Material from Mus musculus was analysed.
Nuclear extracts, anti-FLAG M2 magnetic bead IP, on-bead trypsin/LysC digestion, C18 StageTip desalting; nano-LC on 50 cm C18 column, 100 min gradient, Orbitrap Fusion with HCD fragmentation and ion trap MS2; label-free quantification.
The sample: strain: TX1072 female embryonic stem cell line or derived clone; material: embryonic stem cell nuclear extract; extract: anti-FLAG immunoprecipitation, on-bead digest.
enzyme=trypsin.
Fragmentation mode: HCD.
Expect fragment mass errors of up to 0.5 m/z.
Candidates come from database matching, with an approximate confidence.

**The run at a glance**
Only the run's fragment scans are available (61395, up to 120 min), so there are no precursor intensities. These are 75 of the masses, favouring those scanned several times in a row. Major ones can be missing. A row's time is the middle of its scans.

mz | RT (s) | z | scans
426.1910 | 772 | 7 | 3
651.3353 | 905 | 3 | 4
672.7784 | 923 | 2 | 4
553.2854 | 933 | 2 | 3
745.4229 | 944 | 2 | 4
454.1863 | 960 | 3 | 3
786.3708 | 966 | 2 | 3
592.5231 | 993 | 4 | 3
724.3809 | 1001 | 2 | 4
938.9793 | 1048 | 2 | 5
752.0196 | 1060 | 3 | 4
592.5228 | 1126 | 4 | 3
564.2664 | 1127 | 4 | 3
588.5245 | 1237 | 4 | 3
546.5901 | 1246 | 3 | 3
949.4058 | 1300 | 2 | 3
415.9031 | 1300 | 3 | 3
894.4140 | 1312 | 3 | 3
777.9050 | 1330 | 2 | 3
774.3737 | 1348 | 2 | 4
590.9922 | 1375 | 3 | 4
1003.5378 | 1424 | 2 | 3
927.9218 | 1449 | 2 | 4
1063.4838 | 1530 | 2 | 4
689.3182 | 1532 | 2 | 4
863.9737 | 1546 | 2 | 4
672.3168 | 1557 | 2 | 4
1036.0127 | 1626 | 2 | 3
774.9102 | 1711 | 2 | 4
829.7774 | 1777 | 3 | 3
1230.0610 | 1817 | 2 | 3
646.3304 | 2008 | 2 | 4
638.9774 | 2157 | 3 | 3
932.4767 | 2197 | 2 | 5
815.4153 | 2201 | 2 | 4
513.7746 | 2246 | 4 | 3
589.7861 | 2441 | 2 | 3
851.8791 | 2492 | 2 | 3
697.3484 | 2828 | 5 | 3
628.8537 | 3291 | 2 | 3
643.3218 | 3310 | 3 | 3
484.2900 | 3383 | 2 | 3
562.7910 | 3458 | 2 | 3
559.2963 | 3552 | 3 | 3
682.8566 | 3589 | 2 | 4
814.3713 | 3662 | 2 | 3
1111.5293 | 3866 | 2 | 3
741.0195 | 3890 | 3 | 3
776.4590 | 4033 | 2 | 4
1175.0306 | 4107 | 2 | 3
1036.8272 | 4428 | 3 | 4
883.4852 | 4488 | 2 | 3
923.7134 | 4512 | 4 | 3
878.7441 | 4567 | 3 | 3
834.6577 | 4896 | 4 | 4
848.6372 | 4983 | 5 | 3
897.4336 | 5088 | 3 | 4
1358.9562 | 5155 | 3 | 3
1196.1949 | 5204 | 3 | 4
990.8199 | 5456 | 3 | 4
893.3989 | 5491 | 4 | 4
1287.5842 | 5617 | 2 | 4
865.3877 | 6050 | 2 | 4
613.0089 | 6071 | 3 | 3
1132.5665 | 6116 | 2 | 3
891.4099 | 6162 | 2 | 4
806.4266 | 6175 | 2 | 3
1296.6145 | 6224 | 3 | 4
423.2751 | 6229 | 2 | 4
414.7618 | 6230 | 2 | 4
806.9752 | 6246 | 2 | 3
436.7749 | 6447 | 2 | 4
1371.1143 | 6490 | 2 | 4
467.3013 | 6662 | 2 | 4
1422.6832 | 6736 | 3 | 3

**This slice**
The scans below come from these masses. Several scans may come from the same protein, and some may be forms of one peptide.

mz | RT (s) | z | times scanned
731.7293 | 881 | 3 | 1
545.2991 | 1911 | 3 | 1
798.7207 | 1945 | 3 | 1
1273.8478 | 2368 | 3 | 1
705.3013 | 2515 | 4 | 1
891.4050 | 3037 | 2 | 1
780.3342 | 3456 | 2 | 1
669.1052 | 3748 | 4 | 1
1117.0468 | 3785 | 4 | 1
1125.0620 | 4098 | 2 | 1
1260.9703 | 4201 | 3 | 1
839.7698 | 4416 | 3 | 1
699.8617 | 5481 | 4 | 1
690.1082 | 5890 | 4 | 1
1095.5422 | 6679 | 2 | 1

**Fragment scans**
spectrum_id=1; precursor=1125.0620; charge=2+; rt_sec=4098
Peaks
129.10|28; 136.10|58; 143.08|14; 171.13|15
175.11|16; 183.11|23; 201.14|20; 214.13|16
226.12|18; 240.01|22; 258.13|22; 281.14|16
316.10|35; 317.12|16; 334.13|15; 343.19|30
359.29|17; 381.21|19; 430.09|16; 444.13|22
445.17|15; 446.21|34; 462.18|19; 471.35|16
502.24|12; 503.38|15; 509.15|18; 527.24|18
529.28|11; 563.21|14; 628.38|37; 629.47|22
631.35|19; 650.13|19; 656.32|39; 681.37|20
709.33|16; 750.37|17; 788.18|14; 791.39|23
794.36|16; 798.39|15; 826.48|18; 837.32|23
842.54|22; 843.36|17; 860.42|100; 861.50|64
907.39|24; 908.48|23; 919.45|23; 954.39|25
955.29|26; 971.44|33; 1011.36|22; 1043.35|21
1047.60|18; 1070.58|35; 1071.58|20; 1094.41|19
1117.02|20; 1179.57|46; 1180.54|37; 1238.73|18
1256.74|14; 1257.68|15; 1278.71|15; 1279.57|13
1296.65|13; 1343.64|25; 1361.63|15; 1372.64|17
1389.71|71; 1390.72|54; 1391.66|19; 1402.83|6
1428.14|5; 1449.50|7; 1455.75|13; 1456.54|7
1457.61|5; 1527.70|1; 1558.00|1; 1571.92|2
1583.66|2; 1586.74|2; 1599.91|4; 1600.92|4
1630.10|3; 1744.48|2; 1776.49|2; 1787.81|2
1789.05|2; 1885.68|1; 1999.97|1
Putative peptide: AAAEKPEEQGPAPLPISTQEW
How sure: confident, 99%
From: SIN3-HDAC complex-associated factor (Sinhcaf, Q8C8M1)
What each peak is: 143.08 b2+; 214.13 b3+; 316.10 y2-H2O+; 334.13 y2+; 343.19 b4+; 444.13 y3-H2O+; 462.18 y3+; 471.35 b5+; 563.21 y4+; 798.39 a8+; 826.48 b8+; 860.42 y7+; 861.50 y7+ M+1; 954.39 b9+; 1011.36 b10+; 1070.58 y9+; 1071.58 y9+ M+1; 1179.57 b12+; 1180.54 b12+ M+1; 1238.73 y11+; 1278.71 y12-NH3+; 1279.57 y12-NH3+ M+1; 1372.64 b14-NH3+; 1389.71 b14+; 1390.72 b14+ M+1; 1571.92 a16+; 1599.91 b16+; 1600.92 b16+ M+1

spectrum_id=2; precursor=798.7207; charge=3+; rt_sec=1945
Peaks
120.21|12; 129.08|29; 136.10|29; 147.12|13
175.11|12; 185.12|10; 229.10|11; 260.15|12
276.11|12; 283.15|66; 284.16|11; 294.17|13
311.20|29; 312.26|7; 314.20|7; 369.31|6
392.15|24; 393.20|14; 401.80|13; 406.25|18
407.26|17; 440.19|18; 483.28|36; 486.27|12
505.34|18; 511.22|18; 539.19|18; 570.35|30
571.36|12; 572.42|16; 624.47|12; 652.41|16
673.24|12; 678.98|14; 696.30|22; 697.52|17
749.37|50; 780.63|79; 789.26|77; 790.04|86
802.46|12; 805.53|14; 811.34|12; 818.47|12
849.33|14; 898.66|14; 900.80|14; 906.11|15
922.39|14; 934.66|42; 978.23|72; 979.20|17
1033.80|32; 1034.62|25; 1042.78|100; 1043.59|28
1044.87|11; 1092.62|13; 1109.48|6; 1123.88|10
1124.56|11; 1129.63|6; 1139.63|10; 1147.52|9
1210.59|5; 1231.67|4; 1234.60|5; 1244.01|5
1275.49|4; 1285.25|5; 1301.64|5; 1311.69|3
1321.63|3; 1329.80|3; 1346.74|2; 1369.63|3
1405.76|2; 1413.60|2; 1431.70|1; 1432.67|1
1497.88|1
Putative peptide: FYESGNSLRAENQSTNLPGPGR
How sure: confident, 99%
From: Highly divergent homeobox (Hdx, Q14B70)
What each peak is: 120.21 Imm-F; 136.10 Imm-Y; 175.11 y1+; 283.15 a2+; 311.20 b2+; 369.31 y4-NH3+; 406.25 y8++; 440.19 b3+; 483.28 y5+; 652.41 y19+++; 805.53 y15++; 811.34 y8+; 849.33 y16++; 898.66 y9+; 906.11 y17++; 934.66 y18++; 978.23 y19++; 1033.80 b19++; 1042.78 y20++; 1123.88 y21++

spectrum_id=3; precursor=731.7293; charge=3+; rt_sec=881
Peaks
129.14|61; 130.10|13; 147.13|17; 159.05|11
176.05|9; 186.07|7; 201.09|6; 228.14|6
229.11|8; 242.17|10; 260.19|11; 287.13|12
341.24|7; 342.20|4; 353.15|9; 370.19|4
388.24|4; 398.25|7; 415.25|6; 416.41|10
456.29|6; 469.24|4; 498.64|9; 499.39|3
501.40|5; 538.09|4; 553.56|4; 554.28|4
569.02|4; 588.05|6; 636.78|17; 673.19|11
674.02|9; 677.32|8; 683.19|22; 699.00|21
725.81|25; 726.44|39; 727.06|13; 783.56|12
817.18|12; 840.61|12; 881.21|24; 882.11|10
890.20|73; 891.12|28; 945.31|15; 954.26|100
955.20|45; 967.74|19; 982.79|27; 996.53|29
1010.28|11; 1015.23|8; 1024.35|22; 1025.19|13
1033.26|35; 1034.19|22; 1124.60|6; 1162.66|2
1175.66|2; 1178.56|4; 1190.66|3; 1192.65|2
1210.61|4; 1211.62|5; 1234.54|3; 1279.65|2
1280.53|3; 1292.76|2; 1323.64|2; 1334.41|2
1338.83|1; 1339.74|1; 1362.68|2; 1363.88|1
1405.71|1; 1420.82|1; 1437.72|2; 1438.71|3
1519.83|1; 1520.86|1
Putative peptide: no confident match

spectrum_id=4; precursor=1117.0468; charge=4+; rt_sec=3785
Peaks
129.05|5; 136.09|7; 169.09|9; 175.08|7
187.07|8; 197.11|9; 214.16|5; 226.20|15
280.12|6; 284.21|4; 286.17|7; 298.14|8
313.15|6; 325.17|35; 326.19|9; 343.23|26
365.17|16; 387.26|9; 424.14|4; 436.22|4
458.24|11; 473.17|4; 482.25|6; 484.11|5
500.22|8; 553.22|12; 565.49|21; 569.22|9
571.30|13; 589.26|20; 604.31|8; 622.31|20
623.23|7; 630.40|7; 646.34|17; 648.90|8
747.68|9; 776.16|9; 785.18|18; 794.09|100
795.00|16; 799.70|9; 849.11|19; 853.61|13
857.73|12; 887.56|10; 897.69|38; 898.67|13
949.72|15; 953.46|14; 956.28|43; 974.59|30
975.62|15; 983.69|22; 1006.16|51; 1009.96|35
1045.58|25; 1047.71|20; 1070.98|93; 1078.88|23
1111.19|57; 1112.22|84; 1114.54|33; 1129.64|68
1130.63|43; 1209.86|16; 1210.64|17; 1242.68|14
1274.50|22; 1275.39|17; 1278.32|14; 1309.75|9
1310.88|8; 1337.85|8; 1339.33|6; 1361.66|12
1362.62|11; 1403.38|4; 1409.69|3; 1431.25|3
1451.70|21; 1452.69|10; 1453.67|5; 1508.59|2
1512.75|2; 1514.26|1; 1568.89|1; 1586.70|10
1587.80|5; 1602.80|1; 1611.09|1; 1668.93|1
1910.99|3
Putative peptide: unassigned

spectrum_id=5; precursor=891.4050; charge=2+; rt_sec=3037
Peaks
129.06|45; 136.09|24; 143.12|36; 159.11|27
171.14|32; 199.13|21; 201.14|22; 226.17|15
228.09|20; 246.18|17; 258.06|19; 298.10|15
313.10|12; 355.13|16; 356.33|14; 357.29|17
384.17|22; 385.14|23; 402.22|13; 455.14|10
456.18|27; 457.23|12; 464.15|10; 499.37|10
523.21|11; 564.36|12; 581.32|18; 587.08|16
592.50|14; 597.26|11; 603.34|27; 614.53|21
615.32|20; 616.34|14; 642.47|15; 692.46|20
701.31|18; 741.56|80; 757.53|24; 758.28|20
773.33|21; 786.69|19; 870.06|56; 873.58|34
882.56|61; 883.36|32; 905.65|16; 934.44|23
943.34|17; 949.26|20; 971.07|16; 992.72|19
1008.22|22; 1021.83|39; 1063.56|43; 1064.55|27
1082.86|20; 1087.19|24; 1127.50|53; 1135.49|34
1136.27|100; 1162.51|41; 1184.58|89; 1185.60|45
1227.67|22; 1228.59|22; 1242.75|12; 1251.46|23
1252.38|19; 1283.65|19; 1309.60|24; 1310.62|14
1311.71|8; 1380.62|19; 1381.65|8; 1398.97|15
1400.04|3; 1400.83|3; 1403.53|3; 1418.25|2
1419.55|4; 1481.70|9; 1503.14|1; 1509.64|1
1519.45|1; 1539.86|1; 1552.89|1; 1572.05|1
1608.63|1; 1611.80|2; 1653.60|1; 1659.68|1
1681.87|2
Putative peptide: QSGEAFVELESEDDVK
How sure: confident, 99%
From: Heterogeneous nuclear ribonucleoprotein F (Hnrnpf, Q9Z2X1)
What each peak is: 129.06 y1-H2O+; 199.13 b2-NH3+; 228.09 y2-H2O+; 246.18 y2+; 384.17 b4-H2O+; 385.14 b4-NH3+; 402.22 b4+; 455.14 b5-H2O+; 456.18 b5-NH3+; 457.23 b5-NH3+ M+1; 603.34 b6-NH3+; 692.46 y6+; 701.31 b7-H2O+; 882.56 precursor-H2O++; 934.44 y8+; 943.34 b9-H2O+; 1063.56 y9+; 1064.55 y9+ M+1; 1162.51 y10+; 1309.60 y11+; 1310.62 y11+ M+1; 1380.62 y12+; 1381.65 y12+ M+1; 1403.53 b13-H2O+

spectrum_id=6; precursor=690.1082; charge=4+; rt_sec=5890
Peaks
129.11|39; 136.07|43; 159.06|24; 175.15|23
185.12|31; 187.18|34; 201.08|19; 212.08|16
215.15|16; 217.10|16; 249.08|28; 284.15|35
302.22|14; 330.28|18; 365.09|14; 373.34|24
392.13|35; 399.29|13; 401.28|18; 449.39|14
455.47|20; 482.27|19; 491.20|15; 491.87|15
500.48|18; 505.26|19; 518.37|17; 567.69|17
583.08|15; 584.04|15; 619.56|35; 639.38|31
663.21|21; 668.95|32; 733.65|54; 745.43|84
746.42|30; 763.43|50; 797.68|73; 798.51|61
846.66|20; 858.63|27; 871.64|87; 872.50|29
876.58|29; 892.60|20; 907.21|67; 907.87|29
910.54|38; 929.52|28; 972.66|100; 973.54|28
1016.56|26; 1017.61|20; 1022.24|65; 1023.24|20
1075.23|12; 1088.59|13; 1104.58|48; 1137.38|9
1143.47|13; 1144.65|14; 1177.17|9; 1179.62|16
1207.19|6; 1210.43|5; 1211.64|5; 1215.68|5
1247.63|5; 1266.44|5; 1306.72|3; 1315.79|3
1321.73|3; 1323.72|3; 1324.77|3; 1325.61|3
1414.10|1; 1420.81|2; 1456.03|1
Putative peptide: STLVAGSVVMAFEEVCPDRIDLIHR
How sure: confident, 99%
From: AP-3 complex subunit beta-1 (Ap3b1, Q9Z1T1)
What each peak is: 175.15 y1+; 284.15 b3-H2O+; 302.22 b3+; 373.34 a4+; 401.28 b4+; 619.56 y10++; 668.95 y11++; 733.65 y12++; 797.68 y13++; 871.64 y14++; 907.21 y15++; 972.66 y16++; 1016.56 b11+; 1017.61 b11+ M+1; 1022.24 y17++; 1143.47 y20++

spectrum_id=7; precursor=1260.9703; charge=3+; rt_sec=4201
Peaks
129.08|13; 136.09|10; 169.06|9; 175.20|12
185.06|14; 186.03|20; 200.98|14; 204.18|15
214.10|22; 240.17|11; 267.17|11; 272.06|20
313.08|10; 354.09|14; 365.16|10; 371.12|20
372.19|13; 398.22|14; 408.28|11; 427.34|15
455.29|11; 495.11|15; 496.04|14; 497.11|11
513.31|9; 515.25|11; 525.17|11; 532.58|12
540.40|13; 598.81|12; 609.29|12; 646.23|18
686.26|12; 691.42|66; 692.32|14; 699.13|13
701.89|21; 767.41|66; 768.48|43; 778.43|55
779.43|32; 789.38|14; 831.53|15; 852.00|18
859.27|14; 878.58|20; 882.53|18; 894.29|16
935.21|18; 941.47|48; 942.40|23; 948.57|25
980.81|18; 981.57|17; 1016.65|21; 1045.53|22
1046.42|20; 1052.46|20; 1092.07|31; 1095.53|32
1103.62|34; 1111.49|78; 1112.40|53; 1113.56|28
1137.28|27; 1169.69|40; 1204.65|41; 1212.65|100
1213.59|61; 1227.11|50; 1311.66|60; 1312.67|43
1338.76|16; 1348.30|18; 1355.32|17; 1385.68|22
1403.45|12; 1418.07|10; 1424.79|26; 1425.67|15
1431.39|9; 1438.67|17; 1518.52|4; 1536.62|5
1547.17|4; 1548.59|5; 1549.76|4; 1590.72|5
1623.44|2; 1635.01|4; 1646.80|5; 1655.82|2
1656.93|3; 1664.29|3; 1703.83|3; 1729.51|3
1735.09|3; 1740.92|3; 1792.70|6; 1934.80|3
Putative peptide: NVVNIARPSSQQSSWTSANNDVIVTGIYSPVSSSSK at M+1
How sure: probable, 85%
From: Highly divergent homeobox (Hdx, Q14B70)
What each peak is: 129.08 y1-H2O+; 136.09 Imm-Y; 214.10 b2+; 313.08 b3+; 408.28 y4+; 427.34 b4+; 495.11 y5+; 540.40 b5+; 691.42 y7+; 692.32 y7+ M+1; 767.41 b7+; 778.43 y8+; 779.43 y8+ M+1; 878.58 b16++; 941.47 y9+; 942.40 y9+ M+1; 948.57 b18-H2O++; 1111.49 y11+; 1112.40 y11+ M+1; 1169.69 b22-H2O++; 1212.65 y12+; 1213.59 y12+ M+1; 1311.66 y13+; 1312.67 y13+ M+1; 1424.79 y14+; 1425.67 y14+ M+1

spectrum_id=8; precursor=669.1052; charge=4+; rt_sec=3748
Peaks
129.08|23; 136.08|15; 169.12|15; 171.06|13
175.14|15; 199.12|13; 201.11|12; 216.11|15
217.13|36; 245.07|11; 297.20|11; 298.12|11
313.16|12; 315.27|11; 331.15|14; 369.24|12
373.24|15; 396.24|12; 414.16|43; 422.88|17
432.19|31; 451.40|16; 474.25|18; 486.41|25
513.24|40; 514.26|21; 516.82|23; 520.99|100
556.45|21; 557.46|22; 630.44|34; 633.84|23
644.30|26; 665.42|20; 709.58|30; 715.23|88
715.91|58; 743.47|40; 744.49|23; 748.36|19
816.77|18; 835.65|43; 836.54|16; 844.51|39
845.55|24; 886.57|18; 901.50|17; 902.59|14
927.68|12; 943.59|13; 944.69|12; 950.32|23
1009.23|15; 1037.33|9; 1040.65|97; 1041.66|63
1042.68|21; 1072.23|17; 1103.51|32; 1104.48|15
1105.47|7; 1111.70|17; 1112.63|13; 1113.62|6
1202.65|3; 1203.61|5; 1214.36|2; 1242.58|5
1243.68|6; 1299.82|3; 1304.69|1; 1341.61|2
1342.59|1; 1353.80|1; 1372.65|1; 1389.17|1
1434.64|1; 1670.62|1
Putative peptide: TDNTVPFKTPSNEMAPVTIDLVKR
How sure: confident, 99%
From: PAX3- and PAX7-binding protein 1 (Paxbp1, P58501)
What each peak is: 175.14 y1+; 199.12 b2-H2O+; 217.13 b2+; 313.16 b3-H2O+; 331.15 b3+; 414.16 b4-H2O+; 422.88 y7++; 432.19 b4+; 513.24 b5-H2O+; 520.99 y9++; 556.45 y10++; 557.46 y15+++; 630.44 y5+; 633.84 y17+++; 715.23 y19+++; 743.47 y6+; 744.49 y6+ M+1; 748.36 y20+++; 835.65 y15++; 844.51 y7+; 845.55 y7+ M+1; 943.59 y8+; 950.32 y17++; 1040.65 y9+; 1041.66 y9+ M+1; 1072.23 y19++; 1111.70 y10+; 1112.63 y10+ M+1; 1242.58 y11+

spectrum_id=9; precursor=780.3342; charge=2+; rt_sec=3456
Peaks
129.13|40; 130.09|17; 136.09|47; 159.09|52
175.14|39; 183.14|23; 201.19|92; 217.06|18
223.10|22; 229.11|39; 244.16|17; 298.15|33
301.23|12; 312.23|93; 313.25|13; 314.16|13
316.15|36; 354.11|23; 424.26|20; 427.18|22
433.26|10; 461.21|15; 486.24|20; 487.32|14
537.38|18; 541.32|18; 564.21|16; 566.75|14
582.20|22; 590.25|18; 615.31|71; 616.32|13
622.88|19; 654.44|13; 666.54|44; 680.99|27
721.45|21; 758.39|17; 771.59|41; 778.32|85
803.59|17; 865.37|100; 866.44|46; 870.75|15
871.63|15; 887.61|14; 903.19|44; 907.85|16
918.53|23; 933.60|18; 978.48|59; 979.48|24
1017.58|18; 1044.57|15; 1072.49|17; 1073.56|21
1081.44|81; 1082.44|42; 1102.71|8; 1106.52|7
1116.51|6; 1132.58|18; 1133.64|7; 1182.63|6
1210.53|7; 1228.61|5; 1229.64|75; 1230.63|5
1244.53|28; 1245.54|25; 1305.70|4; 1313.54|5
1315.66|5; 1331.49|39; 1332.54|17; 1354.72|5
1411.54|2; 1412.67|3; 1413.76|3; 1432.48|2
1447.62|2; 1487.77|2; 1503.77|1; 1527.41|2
Putative peptide: DLSYCLSGMYDHR
How sure: confident, 99%
From: Heterogeneous nuclear ribonucleoprotein F (Hnrnpf, Q9Z2X1)
What each peak is: 136.09 Imm-Y; 175.14 y1+; 201.19 a2+; 229.11 b2+; 298.15 b3-H2O+; 312.23 y2+; 316.15 b3+; 424.26 y7-H2O++; 427.18 y3+; 433.26 y7++; 461.21 b4-H2O+; 541.32 y9++; 564.21 b5-H2O+; 582.20 b5+; 590.25 y4+; 622.88 y10++; 666.54 y11++; 721.45 y5+; 771.59 precursor-H2O++; 778.32 y6+; 865.37 y7+; 866.44 y7+ M+1; 978.48 y8+; 979.48 y8+ M+1; 1081.44 y9+; 1082.44 y9+ M+1; 1116.51 b10-NH3+; 1244.53 y10+; 1245.54 y10+ M+1; 1313.54 y11-H2O+; 1331.49 y11+; 1332.54 y11+ M+1

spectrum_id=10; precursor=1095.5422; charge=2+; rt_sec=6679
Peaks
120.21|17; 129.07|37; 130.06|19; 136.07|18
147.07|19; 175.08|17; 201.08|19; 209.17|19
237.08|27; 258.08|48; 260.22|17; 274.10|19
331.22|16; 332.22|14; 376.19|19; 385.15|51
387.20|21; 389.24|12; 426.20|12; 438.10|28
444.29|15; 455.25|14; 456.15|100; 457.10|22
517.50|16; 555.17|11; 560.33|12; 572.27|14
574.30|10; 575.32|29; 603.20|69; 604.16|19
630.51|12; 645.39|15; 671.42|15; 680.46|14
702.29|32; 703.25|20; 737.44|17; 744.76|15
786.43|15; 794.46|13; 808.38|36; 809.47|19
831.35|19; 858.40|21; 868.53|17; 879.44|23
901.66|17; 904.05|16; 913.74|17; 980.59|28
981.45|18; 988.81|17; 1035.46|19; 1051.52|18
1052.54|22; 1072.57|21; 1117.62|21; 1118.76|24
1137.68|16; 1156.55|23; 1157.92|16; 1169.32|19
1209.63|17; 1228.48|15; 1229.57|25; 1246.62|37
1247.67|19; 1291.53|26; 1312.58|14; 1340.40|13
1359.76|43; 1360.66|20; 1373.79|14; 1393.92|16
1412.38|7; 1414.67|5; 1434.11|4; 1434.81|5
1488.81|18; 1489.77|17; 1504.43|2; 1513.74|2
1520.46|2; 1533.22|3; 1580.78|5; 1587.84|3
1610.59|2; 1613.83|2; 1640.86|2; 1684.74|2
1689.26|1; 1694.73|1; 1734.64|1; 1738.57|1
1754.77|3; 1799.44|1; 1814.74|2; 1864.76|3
Putative peptide: [Gln->pyro-Glu]-QSGEAFVELESEDDVKLALK
How sure: confident, 99%
From: Heterogeneous nuclear ribonucleoprotein F (Hnrnpf, Q9Z2X1)
What each peak is: 120.21 Imm-F; 129.07 y1-H2O+; 147.07 y1+; 260.22 y2+; 331.22 y3+; 385.15 b4+; 426.20 y4-H2O+; 438.10 b5-H2O+; 444.29 y4+; 456.15 b5+; 457.10 b5+ M+1; 572.27 y5+; 575.32 a6+; 603.20 b6+; 604.16 b6+ M+1; 671.42 y6+; 680.46 y12++; 702.29 b7+; 786.43 y7+; 794.46 y14++; 831.35 b8+; 901.66 y8+; 1117.62 y10+; 1229.57 y11-NH3+; 1246.62 y11+; 1247.67 y11+ M+1; 1359.76 y12+; 1360.66 y12+ M+1; 1488.81 y13+; 1489.77 y13+ M+1; 1587.84 y14+

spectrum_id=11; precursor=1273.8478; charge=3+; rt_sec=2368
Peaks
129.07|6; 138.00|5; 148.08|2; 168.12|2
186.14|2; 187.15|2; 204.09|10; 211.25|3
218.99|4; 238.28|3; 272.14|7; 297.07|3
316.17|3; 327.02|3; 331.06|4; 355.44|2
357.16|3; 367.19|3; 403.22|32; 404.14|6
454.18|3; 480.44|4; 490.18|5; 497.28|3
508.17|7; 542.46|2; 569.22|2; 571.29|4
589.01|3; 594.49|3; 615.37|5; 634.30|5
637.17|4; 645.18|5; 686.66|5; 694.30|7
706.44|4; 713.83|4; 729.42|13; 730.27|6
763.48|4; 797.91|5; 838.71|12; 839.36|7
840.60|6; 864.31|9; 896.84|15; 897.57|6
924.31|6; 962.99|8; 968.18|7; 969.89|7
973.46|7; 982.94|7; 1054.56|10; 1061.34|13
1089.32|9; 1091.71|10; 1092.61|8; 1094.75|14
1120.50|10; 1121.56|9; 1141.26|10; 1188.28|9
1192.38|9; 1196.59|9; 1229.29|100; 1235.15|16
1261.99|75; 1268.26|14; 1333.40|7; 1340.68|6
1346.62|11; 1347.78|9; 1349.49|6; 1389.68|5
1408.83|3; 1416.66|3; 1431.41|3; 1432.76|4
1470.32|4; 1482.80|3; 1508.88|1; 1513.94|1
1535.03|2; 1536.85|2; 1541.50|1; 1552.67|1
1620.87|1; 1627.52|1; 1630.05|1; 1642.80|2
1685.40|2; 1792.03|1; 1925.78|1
Putative peptide: none found

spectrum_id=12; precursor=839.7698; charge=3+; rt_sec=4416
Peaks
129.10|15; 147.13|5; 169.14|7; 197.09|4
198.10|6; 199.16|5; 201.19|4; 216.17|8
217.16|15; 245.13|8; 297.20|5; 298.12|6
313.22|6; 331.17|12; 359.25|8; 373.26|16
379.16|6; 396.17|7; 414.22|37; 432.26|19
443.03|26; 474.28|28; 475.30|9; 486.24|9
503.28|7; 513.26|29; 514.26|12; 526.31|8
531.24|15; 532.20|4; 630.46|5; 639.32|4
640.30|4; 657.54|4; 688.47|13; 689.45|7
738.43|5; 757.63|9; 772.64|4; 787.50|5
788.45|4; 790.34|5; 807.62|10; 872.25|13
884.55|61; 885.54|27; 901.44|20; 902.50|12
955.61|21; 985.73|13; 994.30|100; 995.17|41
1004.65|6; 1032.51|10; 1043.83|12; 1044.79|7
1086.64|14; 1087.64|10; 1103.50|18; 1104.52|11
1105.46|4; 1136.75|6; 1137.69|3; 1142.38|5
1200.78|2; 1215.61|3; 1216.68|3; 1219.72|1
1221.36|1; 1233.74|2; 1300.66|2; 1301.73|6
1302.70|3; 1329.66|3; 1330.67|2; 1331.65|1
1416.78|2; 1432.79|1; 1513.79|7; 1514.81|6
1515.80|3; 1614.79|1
Against scan 8, this peptide measures about 156.10 Da lighter. Recurring here: that scan's b2+, b3+ and b4+. Shifted by that mass, divided by the ion's charge: that scan's y5+ to 474.28 (y4+ here), y7+ to 688.47 (y6+ here), y8+ to 787.50 (y7+ here), y9+ to 884.55 (y8+ here), y9++ to 443.03 (y8++ here).
Putative peptide: TDNTVPFKTPSNEMAPVTIDLVK
How sure: confident, 99%
From: PAX3- and PAX7-binding protein 1 (Paxbp1, P58501)
What each peak is: 129.10 y1-H2O+; 147.13 y1+; 217.16 b2+; 313.22 b3-H2O+; 331.17 b3+; 359.25 y3+; 414.22 b4-H2O+; 432.26 b4+; 443.03 y8++; 474.28 y4+; 475.30 y4+ M+1; 513.26 b5-H2O+; 531.24 b5+; 532.20 b5+ M+1; 688.47 y6+; 689.45 y6+ M+1; 757.63 y14++; 787.50 y7+; 872.25 y16++; 884.55 y8+; 885.54 y8+ M+1; 955.61 y9+; 994.30 y18++; 1004.65 b9+; 1043.83 y19++; 1086.64 y10+; 1087.64 y10+ M+1; 1136.75 b21++; 1215.61 y11+; 1216.68 y11+ M+1; 1302.70 b12+; 1329.66 y12+; 1330.67 y12+ M+1; 1416.78 y13+; 1513.79 y14+; 1514.81 y14+ M+1; 1614.79 y15+

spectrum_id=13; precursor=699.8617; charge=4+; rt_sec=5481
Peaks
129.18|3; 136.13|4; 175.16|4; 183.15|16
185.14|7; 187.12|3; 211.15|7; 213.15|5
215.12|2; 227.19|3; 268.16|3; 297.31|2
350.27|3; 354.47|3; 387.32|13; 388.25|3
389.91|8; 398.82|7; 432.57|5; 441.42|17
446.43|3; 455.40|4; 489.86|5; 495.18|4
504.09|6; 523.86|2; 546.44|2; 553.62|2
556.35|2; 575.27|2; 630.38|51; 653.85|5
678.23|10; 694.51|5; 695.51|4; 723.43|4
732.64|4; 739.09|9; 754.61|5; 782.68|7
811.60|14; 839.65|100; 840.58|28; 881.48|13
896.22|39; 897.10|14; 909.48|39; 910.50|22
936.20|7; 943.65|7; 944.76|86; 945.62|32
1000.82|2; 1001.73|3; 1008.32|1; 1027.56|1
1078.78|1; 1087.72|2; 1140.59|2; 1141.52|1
Putative peptide: ADAGRGNGPLPLGGSGLMEEMSALLARR
How sure: probable, 90%
From: Protein enabled homolog (Enah, Q03173)
What each peak is: 175.16 y1+; 187.12 b2+; 398.82 b9++; 455.40 b10++; 523.86 y9++; 630.38 y18+++; 653.85 y11++; 739.09 y13++; 782.68 y14++; 811.60 b18++; 839.65 y16++; 881.48 a10+; 896.22 y17++; 909.48 b10+; 910.50 b10+ M+1; 944.76 y18++

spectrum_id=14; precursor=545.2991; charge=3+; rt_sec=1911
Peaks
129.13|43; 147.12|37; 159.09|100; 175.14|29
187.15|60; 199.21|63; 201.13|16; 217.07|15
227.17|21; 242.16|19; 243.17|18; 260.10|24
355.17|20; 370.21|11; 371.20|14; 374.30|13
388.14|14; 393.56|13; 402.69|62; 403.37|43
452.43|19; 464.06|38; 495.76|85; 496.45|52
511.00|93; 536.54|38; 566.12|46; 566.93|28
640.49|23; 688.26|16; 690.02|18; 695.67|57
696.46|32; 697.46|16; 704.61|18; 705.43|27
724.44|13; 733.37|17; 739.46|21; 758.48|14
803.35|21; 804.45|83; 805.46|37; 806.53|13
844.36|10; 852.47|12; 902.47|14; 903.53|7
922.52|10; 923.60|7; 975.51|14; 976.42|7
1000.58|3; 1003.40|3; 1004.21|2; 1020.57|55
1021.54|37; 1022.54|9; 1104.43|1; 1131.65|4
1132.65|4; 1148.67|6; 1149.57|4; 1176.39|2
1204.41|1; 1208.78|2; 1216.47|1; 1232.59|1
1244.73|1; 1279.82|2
Putative peptide: LLQMQPAQHGEIIR
How sure: confident, 99%
From: AP-3 complex subunit beta-1 (Ap3b1, Q9Z1T1)
What each peak is: 175.14 y1+; 199.21 a2+; 201.13 y3++; 227.17 b2+; 355.17 b3+; 511.00 y9++; 640.49 y11++; 704.61 y12++; 724.44 y6+; 852.47 y7+; 1003.40 y9-NH3+; 1004.21 y9-NH3+ M+1; 1020.57 y9+; 1021.54 y9+ M+1; 1104.43 b10+; 1131.65 y10-NH3+; 1148.67 y10+; 1149.57 y10+ M+1; 1279.82 y11+

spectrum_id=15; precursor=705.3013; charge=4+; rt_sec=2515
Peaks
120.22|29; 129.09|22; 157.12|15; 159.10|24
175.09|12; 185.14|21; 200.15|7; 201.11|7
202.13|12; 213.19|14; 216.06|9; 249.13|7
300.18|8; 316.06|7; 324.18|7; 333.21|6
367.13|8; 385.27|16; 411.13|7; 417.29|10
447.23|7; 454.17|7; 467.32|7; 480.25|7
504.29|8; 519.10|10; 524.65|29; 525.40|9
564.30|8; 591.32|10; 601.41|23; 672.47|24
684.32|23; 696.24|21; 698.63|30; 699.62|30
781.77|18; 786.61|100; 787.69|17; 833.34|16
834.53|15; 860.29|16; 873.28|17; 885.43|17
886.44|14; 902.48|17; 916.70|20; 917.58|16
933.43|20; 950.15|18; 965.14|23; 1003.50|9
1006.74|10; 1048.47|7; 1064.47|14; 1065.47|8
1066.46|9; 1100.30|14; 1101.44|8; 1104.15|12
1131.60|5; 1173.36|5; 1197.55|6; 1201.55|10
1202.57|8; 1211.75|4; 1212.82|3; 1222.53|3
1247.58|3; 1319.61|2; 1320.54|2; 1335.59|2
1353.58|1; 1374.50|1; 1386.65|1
Putative peptide: NSSWHSEGTGGFPSWHMNNSNGNWK
How sure: confident, 99%
From: Zinc finger protein 106 (Znf106, O88466)
What each peak is: 120.22 Imm-F; 129.09 y1-H2O+; 159.10 Imm-W; 185.14 b2-NH3+; 202.13 b2+; 333.21 y2+; 467.32 y8++; 504.29 y4+; 601.41 y10++ or y5-NH3+; 699.62 b6+ or b19-H2O+++; 786.61 y13++; 860.29 y14++; 873.28 y23+++; 885.43 b8+; 902.48 y24+++; 933.43 y8+; 1048.47 b19-H2O++; 1064.47 y9+; 1065.47 y9+ M+1; 1100.30 b11+; 1101.44 b11+ M+1; 1104.15 y20++; 1201.55 y10+; 1202.57 y10+ M+1; 1247.58 b12+

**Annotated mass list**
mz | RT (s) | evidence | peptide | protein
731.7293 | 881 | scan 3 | unlabelled | -
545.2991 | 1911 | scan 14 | LLQMQPAQHGEIIR | Ap3b1
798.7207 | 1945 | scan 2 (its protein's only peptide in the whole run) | FYESGNSLRAENQSTNLPGPGR | Hdx (rests on one peptide)
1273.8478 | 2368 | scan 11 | unlabelled | -
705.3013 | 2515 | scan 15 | NSSWHSEGTGGFPSWHMNNSNGNWK | Znf106
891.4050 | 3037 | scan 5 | QSGEAFVELESEDDVK | Hnrnpf
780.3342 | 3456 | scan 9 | DLSYCLSGMYDHR | Hnrnpf
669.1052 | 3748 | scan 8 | TDNTVPFKTPSNEMAPVTIDLVKR | Paxbp1
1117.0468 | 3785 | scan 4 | unlabelled | -
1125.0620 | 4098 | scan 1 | AAAEKPEEQGPAPLPISTQEW | Sinhcaf
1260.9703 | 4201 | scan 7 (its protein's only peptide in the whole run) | NVVNIARPSSQQSSWTSANNDVIVTGIYSPVSSSSK at M+1 | Hdx (rests on one peptide)
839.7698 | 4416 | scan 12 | TDNTVPFKTPSNEMAPVTIDLVK | Paxbp1
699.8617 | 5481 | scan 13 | ADAGRGNGPLPLGGSGLMEEMSALLARR | Enah
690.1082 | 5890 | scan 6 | STLVAGSVVMAFEEVCPDRIDLIHR | Ap3b1
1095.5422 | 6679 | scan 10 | [Gln->pyro-Glu]-QSGEAFVELESEDDVKLALK | Hnrnpf

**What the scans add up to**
- Scans 2 and 7: 2 peptides of Highly divergent homeobox (Hdx, Q14B70). These scans cover residues 86-121 and 328-349 of its 692 residues.
- Scans 5, 9 and 10: 3 peptides of Heterogeneous nuclear ribonucleoprotein F (Hnrnpf, Q9Z2X1). These scans cover residues 53-72 and 263-275 of its 415 residues.
- Scans 6 and 14: 2 peptides of AP-3 complex subunit beta-1 (Ap3b1, Q9Z1T1). These scans cover residues 200-224 and 469-482 of its 1105 residues.
- Scans 8 and 12: 2 peptides of PAX3- and PAX7-binding protein 1 (Paxbp1, P58501). These scans cover residues 372-395 of its 919 residues.